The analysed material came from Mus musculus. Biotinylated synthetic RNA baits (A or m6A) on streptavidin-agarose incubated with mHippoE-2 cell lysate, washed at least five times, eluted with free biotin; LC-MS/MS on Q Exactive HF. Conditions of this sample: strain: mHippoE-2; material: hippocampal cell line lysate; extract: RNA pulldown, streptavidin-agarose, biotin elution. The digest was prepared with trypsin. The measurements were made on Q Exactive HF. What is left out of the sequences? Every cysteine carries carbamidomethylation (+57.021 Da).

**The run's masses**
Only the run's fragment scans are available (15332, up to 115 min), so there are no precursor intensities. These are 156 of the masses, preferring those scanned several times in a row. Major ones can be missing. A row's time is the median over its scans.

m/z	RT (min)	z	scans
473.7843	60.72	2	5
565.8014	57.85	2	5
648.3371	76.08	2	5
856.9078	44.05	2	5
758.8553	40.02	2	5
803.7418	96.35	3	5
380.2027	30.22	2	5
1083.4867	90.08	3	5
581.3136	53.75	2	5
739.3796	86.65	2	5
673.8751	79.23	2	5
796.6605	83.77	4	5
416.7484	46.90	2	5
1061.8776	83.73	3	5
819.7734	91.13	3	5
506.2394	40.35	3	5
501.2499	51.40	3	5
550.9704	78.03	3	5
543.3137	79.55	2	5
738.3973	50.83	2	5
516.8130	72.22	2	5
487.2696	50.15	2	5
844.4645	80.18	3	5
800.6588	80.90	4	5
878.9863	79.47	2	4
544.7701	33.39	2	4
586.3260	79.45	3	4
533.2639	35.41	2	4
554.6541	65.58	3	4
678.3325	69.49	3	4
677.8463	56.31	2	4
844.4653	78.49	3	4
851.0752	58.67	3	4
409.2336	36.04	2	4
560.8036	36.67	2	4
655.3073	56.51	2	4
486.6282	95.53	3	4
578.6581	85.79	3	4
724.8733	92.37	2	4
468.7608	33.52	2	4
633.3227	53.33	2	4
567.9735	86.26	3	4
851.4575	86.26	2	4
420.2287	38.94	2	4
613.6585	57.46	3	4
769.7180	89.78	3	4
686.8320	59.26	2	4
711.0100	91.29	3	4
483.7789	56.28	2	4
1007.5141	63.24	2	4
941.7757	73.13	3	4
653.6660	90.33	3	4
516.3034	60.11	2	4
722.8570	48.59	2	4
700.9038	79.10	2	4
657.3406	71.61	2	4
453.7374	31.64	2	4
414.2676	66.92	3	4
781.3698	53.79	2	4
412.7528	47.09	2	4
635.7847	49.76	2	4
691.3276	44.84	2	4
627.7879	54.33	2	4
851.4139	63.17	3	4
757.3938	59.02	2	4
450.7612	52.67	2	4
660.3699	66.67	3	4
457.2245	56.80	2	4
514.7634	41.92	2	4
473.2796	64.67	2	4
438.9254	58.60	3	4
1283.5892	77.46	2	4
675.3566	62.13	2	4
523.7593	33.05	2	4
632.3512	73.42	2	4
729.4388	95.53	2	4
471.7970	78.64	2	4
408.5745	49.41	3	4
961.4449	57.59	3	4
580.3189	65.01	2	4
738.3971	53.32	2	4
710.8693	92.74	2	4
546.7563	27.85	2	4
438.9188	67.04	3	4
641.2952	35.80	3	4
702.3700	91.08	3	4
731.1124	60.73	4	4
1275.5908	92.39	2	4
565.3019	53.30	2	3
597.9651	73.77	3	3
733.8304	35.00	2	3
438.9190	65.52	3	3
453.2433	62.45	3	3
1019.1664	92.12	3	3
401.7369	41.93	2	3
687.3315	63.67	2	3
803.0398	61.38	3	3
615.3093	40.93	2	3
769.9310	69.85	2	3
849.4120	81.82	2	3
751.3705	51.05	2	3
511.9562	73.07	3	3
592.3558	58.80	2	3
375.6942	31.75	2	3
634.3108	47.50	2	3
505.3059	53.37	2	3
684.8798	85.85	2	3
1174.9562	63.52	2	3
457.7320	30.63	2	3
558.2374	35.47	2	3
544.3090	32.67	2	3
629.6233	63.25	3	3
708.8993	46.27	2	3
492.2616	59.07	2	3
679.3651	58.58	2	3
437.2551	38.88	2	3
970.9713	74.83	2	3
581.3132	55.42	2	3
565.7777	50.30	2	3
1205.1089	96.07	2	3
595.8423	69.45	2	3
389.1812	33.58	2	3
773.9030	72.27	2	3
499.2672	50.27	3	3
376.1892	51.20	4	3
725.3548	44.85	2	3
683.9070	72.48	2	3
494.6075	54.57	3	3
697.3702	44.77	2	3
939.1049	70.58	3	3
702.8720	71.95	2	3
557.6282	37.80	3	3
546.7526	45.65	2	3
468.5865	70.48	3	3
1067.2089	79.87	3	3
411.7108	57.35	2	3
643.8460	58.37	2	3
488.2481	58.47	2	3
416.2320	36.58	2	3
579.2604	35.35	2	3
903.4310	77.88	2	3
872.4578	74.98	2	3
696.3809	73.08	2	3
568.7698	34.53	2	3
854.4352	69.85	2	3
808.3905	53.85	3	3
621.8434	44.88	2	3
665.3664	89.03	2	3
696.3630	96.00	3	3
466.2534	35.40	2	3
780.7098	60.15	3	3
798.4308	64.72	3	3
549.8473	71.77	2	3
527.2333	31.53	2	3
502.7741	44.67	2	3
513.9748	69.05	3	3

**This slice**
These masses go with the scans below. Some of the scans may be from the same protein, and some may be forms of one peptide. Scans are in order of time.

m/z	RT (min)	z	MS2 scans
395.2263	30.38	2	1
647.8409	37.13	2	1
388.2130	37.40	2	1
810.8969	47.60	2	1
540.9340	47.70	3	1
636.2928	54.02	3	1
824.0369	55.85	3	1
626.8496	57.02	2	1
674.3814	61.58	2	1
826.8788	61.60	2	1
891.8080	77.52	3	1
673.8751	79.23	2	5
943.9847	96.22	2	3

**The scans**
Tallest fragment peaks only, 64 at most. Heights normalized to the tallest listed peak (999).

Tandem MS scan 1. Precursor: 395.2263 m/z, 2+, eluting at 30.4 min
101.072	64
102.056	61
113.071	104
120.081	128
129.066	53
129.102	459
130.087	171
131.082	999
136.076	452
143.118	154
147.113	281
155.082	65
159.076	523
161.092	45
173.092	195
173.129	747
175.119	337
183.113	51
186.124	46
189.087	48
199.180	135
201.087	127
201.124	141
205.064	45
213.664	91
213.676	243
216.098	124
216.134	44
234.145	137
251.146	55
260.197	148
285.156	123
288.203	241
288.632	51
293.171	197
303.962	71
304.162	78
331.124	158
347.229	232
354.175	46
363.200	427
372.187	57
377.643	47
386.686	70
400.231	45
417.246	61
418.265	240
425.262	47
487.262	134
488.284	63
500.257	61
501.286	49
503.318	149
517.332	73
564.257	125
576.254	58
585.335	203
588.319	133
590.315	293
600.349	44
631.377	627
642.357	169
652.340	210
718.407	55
Sequences that fit:
- ASNVASIK: 0.99
From: Dystonin (Dst, Q91ZU6)
Matched peaks: 129.102 (y1-18) | 130.087 (y1-17) | 131.082 (a2) | 147.113 (y1) | 159.076 (b2) | 201.124 (y4-17(2+)) | 260.197 (y2) | 285.156 (internal NVA) | 347.229 (y3) | 354.175 (b4-18) | 372.187 (b4) | 418.265 (y4) | 517.332 (y5) | 631.377 (y6) | 718.407 (y7)
Probably mixed in: M(ox)GPAIER/2 at m/z 395.20, with 175.119 (y1) | 205.064 (b2) | 304.162 (y2) | 417.246 (y3) | 488.284 (y4) | 585.335 (y5) | 642.357 (y6)

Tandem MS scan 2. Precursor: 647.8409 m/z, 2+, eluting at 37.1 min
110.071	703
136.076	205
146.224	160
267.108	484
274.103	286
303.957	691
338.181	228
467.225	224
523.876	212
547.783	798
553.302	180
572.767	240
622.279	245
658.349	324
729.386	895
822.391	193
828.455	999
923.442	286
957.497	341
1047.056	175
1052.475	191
Sequences that fit:
- VTHEVAGELSPR: 0.90
From: Inactive tyrosine-protein kinase PEAK1 (Peak1, Q69Z38)
Matched peaks: 110.071 (Imm-H) | 267.108 (internal HE) | 338.181 (b3) | 467.225 (b4) | 547.783 (y10(2+)) | 658.349 (y6) | 729.386 (y7) | 828.455 (y8) | 957.497 (y9)

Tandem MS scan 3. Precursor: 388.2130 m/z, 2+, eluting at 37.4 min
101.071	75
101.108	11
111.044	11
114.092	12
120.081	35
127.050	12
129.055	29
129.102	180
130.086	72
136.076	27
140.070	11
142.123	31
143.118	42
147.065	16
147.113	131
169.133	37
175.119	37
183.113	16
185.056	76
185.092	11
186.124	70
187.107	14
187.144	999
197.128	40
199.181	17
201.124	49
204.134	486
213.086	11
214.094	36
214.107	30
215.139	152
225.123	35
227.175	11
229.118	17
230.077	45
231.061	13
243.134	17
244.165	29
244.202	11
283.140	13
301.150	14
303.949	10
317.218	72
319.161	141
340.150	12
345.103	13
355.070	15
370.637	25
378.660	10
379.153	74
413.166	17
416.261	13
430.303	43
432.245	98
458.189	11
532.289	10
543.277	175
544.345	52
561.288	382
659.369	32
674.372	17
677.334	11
Sequences that fit:
- TIELDGK: 0.99
From: Ras-related protein Rab-1A (Rab1a, P62821) (or a close relative)
Matched peaks: 101.108 (Imm-K) | 129.102 (y1-18) | 130.086 (y1-17) | 147.113 (y1) | 186.124 (y2-18) | 187.107 (y2-17) | 187.144 (a2) | 197.128 (b2-18) | 201.124 (internal LD-28) | 204.134 (y2) | 215.139 (b2) | 225.123 (internal IE-18) | 229.118 (internal LD) | 243.134 (internal IE) | 301.150 (y3-18) | 319.161 (y3) | 432.245 (y4) | 543.277 (y5-18) | 561.288 (y5) | 674.372 (y6)

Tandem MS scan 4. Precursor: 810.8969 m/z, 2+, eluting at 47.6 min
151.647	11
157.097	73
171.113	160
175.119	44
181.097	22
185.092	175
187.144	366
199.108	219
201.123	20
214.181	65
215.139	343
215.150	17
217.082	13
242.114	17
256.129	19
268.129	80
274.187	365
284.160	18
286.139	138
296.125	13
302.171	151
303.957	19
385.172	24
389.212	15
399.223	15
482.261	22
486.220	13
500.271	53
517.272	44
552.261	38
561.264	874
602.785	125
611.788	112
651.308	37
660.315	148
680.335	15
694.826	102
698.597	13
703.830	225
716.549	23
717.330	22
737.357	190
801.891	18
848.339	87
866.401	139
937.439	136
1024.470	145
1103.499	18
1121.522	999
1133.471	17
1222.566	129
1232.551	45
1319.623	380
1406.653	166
Sequences that fit:
- TLSPTPSAEGYQDVR: 0.99
From: Actin-binding LIM protein 1 (Ablim1, Q8K4G5)
Matched peaks: 157.097 (internal SP-28) | 171.113 (internal PT-28) | 175.119 (y1) | 181.097 (internal PT-18) | 185.092 (internal SP) | 187.144 (a2) | 199.108 (internal PT) | 201.123 (internal LS) | 215.139 (b2) | 256.129 (internal PSA) | 268.129 (internal SPT-18) | 274.187 (y2) | 284.160 (b3-18) | 286.139 (internal SPT) | 302.171 (b3) | 385.172 (internal PSAE) | 389.212 (y3) | 399.223 (b4) | 482.261 (b5-18) | 500.271 (b5) | 517.272 (y4) | 552.261 (y10-18(2+)) | 561.264 (y10(2+)) | 602.785 (y11-18(2+)) | 611.788 (y11(2+)) | 651.308 (y12-18(2+)) | 660.315 (y12(2+)) | 680.335 (y5) | 694.826 (y13-18(2+)) | 703.830 (y13(2+)) | 737.357 (y6) | 801.891 (parent-18(2+)) | 866.401 (y7) | 937.439 (y8) | 1024.470 (y9) | 1121.522 (y10) | 1222.566 (y11) | 1319.623 (y12) | 1406.653 (y13)

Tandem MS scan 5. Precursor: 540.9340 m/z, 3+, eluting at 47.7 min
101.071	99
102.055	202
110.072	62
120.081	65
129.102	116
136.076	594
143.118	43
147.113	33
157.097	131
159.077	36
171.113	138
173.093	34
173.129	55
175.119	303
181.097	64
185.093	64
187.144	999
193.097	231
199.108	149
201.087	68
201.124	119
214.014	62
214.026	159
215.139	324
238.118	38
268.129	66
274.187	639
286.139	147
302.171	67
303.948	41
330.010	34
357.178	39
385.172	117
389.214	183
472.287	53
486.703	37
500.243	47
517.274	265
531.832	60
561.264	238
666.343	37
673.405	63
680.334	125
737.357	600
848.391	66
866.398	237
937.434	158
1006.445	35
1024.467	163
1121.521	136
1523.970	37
The same neutral mass as scan 4, in a different charge state and at about the same time. The peaks in common include that scan's y4, y5, y6, y7, y8, y9, y10 and y10(2+).
Sequences that fit:
- TLSPTPSAEGYQDVR: 0.99
From: Actin-binding LIM protein 1 (Ablim1, Q8K4G5)
Matched peaks: 101.071 (Imm-Q) | 102.055 (Imm-E) | 136.076 (Imm-Y) | 157.097 (internal SP-28) | 159.077 (internal SA) | 171.113 (internal PT-28) | 173.093 (internal AE-28) | 173.129 (internal LS-28) | 175.119 (y1) | 181.097 (internal PT-18) | 185.093 (internal SP) | 187.144 (a2) | 199.108 (internal PT) | 201.087 (internal AE) | 201.124 (internal LS) | 215.139 (b2) | 268.129 (internal SPT-18) | 274.187 (y2) | 286.139 (internal SPT) | 302.171 (b3) | 357.178 (internal TPSA) | 385.172 (internal PSAE) | 389.214 (y3) | 500.243 (y4-17) | 517.274 (y4) | 561.264 (y10(2+)) | 666.343 (b7-18) | 680.334 (y5) | 737.357 (y6) | 848.391 (y7-18) | 866.398 (y7) | 937.434 (y8) | 1024.467 (y9) | 1121.521 (y10)

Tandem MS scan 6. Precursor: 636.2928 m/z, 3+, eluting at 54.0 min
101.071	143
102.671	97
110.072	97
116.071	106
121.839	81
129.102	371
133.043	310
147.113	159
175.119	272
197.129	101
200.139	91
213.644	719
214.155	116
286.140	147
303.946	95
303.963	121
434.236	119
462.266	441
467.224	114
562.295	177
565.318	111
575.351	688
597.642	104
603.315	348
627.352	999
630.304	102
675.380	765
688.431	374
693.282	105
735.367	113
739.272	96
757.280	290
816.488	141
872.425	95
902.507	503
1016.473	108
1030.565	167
Sequences that fit:
- EHM(ox)DEVCSSQLLTSVR: 0.90
From: Pericentriolar material 1 protein (Pcm1, Q9R0L6)
Matched peaks: 101.071 (Imm-Q) | 110.072 (Imm-H) | 133.043 (Imm-C(cam)) | 175.119 (y1) | 462.266 (y4) | 575.351 (y5) | 688.431 (y6) | 693.282 (b6-64) | 739.272 (b6-18) | 757.280 (b6) | 816.488 (y7)

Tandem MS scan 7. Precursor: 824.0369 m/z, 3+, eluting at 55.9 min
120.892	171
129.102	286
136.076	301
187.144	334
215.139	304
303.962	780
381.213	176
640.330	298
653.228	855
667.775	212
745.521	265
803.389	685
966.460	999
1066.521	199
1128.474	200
Sequences that fit:
- LTSDKPCCEAGDAVYYTASYAK: 0.90
From: Inactive tyrosine-protein kinase PEAK1 (Peak1, Q69Z38)
Matched peaks: 129.102 (y1-18) | 136.076 (Imm-Y) | 187.144 (a2) | 215.139 (b2) | 381.213 (y3) | 640.330 (y6) | 667.775 (b12(2+)) | 803.389 (y7) | 966.460 (y8) | 1128.474 (y20(2+))

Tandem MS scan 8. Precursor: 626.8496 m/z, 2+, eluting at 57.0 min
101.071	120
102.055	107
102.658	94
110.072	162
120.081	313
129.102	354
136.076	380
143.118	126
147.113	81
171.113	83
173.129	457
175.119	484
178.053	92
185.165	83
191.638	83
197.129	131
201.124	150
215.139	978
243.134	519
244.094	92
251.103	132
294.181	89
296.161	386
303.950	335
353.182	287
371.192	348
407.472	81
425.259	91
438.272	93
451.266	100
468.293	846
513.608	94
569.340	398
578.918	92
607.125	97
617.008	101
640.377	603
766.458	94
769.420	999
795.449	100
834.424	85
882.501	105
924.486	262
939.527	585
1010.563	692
Sequences that fit:
- EIAGLEATPPVR: 0.99
From: Inactive tyrosine-protein kinase PEAK1 (Peak1, Q69Z38)
Matched peaks: 102.055 (a1) | 143.118 (internal GL-28) | 171.113 (internal GL) | 175.119 (y1) | 197.129 (internal PV) | 215.139 (a2) | 243.134 (b2) | 294.181 (internal PPV) | 296.161 (b3-18) | 353.182 (b4-18) | 371.192 (b4) | 451.266 (y4-17) | 468.293 (y4) | 569.340 (y5) | 640.377 (y6) | 769.420 (y7) | 882.501 (y8) | 939.527 (y9) | 1010.563 (y10)

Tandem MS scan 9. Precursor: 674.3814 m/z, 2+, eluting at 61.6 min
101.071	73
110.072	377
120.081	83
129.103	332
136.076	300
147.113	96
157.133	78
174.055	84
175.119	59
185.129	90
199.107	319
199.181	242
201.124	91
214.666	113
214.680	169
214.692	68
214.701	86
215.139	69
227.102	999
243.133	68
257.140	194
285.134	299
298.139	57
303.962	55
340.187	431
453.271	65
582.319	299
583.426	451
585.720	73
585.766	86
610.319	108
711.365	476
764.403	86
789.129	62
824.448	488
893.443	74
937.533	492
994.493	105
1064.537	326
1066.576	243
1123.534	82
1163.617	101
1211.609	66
Sequences that fit:
- LAPEIITATQYK: 0.99
From: Inactive tyrosine-protein kinase PEAK1 (Peak1, Q69Z38)
Matched peaks: 101.071 (Imm-Q) | 129.103 (y1-18) | 136.076 (Imm-Y) | 147.113 (y1) | 157.133 (a2) | 185.129 (b2) | 298.139 (internal APE) | 340.187 (internal PEI) | 453.271 (internal PEII) | 582.319 (y10(2+)) | 610.319 (y5) | 711.365 (y6) | 824.448 (y7) | 937.533 (y8) | 1066.576 (y9) | 1163.617 (y10)
Probably mixed in: LLETESFQLNR/2 at m/z 675.36, with 175.119 (y1) | 764.403 (y6) | 893.443 (y7) | 994.493 (y8) | 1123.534 (y9)

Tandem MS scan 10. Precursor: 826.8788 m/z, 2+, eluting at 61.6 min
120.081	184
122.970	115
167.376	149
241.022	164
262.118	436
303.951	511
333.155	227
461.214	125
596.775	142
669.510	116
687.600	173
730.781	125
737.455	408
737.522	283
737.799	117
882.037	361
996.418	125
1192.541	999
Sequences that fit:
- FNAQPVGDCDFNIR: 0.90
From: mRNA-capping enzyme (Rngtt, O55236)
Matched peaks: 120.081 (Imm-F) | 262.118 (b2) | 333.155 (b3) | 461.214 (b4) | 596.775 (y10(2+)) | 996.418 (y8) | 1192.541 (y10)

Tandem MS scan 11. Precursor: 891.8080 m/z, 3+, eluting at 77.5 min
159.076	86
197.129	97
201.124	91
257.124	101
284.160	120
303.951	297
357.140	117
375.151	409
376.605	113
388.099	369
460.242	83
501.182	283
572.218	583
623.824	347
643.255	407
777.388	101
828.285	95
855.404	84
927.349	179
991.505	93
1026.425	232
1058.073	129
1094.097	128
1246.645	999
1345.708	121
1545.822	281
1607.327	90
Sequences that fit:
- ASTDIAGQAVTISLVPVEEQTKPYR: 0.90
From: Inactive tyrosine-protein kinase PEAK1 (Peak1, Q69Z38)
Matched peaks: 159.076 (b2) | 197.129 (internal VP) | 201.124 (internal VT) | 257.124 (internal AGQ) | 357.140 (b4-18) | 375.151 (b4) | 623.824 (y10(2+)) | 1058.073 (y19(2+)) | 1246.645 (y10) | 1345.708 (y11) | 1545.822 (y13)

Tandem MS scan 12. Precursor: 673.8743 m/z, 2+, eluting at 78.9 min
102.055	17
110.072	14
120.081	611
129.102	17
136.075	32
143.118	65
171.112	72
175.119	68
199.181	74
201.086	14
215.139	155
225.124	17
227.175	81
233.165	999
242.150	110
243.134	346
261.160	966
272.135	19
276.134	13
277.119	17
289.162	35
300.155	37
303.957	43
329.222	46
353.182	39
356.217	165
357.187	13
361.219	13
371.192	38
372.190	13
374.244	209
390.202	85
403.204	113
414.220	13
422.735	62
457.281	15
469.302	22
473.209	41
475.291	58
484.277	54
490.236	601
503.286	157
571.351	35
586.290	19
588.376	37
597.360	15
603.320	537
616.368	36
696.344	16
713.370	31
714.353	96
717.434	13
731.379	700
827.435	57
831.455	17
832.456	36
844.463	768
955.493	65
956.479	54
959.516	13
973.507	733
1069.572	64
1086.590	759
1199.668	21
Sequences that fit: no peptide assigned

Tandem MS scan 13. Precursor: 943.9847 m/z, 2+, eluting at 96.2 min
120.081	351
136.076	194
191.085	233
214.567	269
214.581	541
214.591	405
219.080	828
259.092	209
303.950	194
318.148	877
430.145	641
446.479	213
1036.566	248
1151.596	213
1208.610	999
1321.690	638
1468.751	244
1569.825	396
Sequences that fit:
- M(ox)LGMYVPDRFALKSSR: 0.55
From: PR domain zinc finger protein 5 (Prdm5, Q9CXE0), if the peptide is right
Matched peaks: 120.081 (Imm-F) | 136.076 (Imm-Y) | 318.148 (b3) | 1569.825 (y13)

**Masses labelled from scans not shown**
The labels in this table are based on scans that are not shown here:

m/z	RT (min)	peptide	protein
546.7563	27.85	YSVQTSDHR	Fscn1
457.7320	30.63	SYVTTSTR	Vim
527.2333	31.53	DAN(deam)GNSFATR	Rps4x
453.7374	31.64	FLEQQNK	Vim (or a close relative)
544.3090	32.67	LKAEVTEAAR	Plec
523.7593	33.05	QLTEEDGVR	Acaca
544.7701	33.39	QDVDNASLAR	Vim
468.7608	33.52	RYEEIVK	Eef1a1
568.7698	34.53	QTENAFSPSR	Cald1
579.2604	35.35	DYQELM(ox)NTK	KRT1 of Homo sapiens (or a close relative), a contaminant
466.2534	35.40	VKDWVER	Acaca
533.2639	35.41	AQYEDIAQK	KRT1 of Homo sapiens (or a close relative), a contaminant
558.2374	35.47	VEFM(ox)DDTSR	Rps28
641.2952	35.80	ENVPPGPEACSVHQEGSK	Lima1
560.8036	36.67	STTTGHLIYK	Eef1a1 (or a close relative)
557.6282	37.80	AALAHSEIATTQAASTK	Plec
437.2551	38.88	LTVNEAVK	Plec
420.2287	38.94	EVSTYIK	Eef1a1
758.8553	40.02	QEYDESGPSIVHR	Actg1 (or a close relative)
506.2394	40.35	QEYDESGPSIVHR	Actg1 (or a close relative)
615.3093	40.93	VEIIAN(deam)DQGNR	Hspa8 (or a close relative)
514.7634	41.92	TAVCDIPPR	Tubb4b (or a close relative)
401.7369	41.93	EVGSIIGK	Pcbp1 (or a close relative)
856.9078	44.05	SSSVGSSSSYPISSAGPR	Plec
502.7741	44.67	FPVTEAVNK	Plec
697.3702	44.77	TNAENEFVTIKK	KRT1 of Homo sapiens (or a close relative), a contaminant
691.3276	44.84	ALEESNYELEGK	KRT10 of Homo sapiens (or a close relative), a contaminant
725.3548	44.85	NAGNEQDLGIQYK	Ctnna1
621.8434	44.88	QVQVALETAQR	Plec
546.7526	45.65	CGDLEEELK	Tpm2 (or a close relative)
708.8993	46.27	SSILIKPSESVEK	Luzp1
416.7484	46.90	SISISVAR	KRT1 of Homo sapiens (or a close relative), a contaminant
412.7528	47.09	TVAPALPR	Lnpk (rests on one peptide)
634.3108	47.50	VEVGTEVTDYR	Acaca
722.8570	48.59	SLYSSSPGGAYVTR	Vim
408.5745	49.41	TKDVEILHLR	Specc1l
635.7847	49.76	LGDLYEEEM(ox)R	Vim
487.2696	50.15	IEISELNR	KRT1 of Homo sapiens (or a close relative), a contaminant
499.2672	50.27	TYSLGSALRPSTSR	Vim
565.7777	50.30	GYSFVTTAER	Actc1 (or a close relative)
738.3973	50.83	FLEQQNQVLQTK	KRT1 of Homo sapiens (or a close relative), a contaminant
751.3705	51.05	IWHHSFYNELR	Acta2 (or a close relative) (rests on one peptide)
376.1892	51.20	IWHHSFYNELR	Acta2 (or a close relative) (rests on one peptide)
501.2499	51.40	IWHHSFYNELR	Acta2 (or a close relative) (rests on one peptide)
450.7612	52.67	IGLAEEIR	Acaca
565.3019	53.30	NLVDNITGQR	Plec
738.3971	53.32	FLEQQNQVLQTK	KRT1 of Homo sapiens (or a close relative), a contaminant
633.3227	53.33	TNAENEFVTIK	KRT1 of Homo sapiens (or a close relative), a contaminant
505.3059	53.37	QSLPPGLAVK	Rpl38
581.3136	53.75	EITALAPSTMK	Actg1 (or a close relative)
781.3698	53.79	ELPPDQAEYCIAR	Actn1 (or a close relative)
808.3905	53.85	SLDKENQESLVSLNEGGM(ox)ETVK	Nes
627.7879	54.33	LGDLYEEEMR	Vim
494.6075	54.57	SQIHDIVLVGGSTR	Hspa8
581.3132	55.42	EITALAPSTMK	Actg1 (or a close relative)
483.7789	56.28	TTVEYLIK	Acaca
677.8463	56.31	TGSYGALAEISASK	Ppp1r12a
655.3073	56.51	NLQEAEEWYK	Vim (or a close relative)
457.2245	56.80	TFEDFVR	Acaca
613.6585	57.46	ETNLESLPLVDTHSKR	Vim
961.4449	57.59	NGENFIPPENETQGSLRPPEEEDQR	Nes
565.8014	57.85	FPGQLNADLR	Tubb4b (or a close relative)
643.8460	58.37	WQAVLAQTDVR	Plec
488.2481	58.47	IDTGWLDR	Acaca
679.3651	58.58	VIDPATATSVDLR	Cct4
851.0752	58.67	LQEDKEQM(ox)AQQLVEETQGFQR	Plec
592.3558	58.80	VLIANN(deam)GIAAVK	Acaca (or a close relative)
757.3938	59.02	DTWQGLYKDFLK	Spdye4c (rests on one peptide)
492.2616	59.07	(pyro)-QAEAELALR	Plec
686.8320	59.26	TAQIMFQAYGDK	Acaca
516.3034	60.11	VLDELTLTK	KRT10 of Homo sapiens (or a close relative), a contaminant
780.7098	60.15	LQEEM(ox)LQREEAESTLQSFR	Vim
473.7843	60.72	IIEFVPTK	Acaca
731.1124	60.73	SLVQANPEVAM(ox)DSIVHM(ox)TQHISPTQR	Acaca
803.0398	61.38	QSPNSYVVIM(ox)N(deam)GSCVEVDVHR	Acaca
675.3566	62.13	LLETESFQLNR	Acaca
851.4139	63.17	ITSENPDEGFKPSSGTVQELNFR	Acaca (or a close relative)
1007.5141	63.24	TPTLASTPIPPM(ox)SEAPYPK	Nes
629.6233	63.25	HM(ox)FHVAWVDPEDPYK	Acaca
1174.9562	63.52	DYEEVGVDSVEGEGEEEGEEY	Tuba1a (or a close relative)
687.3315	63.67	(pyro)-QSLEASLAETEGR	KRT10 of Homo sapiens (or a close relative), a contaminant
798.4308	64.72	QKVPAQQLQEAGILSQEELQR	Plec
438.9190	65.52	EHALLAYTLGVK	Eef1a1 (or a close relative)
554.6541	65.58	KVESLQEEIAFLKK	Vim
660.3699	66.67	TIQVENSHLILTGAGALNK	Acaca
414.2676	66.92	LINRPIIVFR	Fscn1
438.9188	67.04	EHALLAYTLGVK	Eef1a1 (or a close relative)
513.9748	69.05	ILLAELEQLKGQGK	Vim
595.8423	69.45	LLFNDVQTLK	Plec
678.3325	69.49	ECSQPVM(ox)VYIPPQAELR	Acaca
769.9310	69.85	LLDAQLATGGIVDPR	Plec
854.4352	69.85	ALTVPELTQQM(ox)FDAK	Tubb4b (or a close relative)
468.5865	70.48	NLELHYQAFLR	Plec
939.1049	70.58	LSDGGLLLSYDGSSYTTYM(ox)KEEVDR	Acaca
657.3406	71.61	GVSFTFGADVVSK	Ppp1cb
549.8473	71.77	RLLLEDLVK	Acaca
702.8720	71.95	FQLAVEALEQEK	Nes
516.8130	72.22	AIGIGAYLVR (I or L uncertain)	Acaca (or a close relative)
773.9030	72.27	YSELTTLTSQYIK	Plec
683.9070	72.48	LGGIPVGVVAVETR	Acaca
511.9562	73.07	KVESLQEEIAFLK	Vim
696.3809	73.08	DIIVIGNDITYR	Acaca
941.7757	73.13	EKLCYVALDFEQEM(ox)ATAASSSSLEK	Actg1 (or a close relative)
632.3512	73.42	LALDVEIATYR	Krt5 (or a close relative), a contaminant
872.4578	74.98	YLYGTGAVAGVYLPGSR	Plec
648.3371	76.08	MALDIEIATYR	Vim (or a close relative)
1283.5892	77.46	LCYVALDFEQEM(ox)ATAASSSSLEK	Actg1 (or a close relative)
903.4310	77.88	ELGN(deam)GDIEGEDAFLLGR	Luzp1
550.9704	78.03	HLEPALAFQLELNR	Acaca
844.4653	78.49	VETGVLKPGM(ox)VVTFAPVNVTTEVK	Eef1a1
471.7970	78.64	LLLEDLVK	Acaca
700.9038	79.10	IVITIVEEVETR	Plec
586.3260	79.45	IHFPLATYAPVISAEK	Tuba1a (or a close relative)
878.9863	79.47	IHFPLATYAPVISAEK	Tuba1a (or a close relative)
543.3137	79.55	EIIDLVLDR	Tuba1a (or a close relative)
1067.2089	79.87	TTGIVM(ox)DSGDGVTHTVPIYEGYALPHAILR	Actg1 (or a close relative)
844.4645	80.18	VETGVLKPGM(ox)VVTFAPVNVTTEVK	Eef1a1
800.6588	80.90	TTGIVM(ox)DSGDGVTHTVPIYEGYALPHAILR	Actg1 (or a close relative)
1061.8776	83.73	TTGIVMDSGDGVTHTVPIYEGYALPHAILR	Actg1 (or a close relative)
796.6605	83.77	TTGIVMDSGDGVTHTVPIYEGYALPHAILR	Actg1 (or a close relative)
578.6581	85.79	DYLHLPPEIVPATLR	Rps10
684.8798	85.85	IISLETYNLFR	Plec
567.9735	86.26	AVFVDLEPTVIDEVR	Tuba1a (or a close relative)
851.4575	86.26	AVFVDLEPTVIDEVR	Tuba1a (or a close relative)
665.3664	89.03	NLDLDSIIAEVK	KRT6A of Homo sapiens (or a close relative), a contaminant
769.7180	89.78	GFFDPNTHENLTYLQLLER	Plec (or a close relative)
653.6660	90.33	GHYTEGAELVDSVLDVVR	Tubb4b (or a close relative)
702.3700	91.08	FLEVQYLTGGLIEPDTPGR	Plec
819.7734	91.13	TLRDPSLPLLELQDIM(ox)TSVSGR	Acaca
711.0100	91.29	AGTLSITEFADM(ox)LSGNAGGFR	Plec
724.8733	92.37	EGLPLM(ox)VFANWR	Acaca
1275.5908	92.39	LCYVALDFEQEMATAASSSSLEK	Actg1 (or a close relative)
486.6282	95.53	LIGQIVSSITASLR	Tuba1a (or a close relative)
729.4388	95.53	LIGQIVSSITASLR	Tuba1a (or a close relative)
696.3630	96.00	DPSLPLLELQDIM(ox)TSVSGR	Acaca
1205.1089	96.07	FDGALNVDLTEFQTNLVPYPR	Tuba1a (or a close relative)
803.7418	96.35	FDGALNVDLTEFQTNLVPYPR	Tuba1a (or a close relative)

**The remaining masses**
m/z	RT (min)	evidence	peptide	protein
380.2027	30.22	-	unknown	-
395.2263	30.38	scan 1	ASNVASIK	Dst
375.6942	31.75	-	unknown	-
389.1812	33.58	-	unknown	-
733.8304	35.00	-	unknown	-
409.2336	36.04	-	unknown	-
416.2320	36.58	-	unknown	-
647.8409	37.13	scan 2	VTHEVAGELSPR	Peak1
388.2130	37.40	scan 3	TIELDGK	Rab1a (or a close relative)
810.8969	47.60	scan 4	TLSPTPSAEGYQDVR	Ablim1
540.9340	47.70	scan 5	TLSPTPSAEGYQDVR	Ablim1
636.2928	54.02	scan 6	EHM(ox)DEVCSSQLLTSVR	Pcm1
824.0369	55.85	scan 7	LTSDKPCCEAGDAVYYTASYAK	Peak1
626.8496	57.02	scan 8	EIAGLEATPPVR	Peak1
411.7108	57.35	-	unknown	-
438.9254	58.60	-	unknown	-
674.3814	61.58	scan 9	LAPEIITATQYK	Peak1
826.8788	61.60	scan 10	FNAQPVGDCDFNIR	Rngtt
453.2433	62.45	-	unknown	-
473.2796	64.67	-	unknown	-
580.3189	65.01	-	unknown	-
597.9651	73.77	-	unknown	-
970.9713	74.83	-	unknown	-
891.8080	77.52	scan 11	ASTDIAGQAVTISLVPVEEQTKPYR	Peak1
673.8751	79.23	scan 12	unknown	-
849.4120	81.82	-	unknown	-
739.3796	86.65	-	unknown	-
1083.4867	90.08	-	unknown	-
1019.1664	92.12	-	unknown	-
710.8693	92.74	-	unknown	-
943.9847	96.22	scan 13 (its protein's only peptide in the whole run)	M(ox)LGMYVPDRFALKSSR (uncertain)	Prdm5, if the peptide is right (rests on one peptide)

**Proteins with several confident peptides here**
- Scans 2, 7, 8, 9 and 11: 5 peptides of Inactive tyrosine-protein kinase PEAK1 (Peak1, Q69Z38). These scans cover residues 156-167, 440-464, 1041-1052, 1318-1339 and 1566-1577 of its 1735 residues.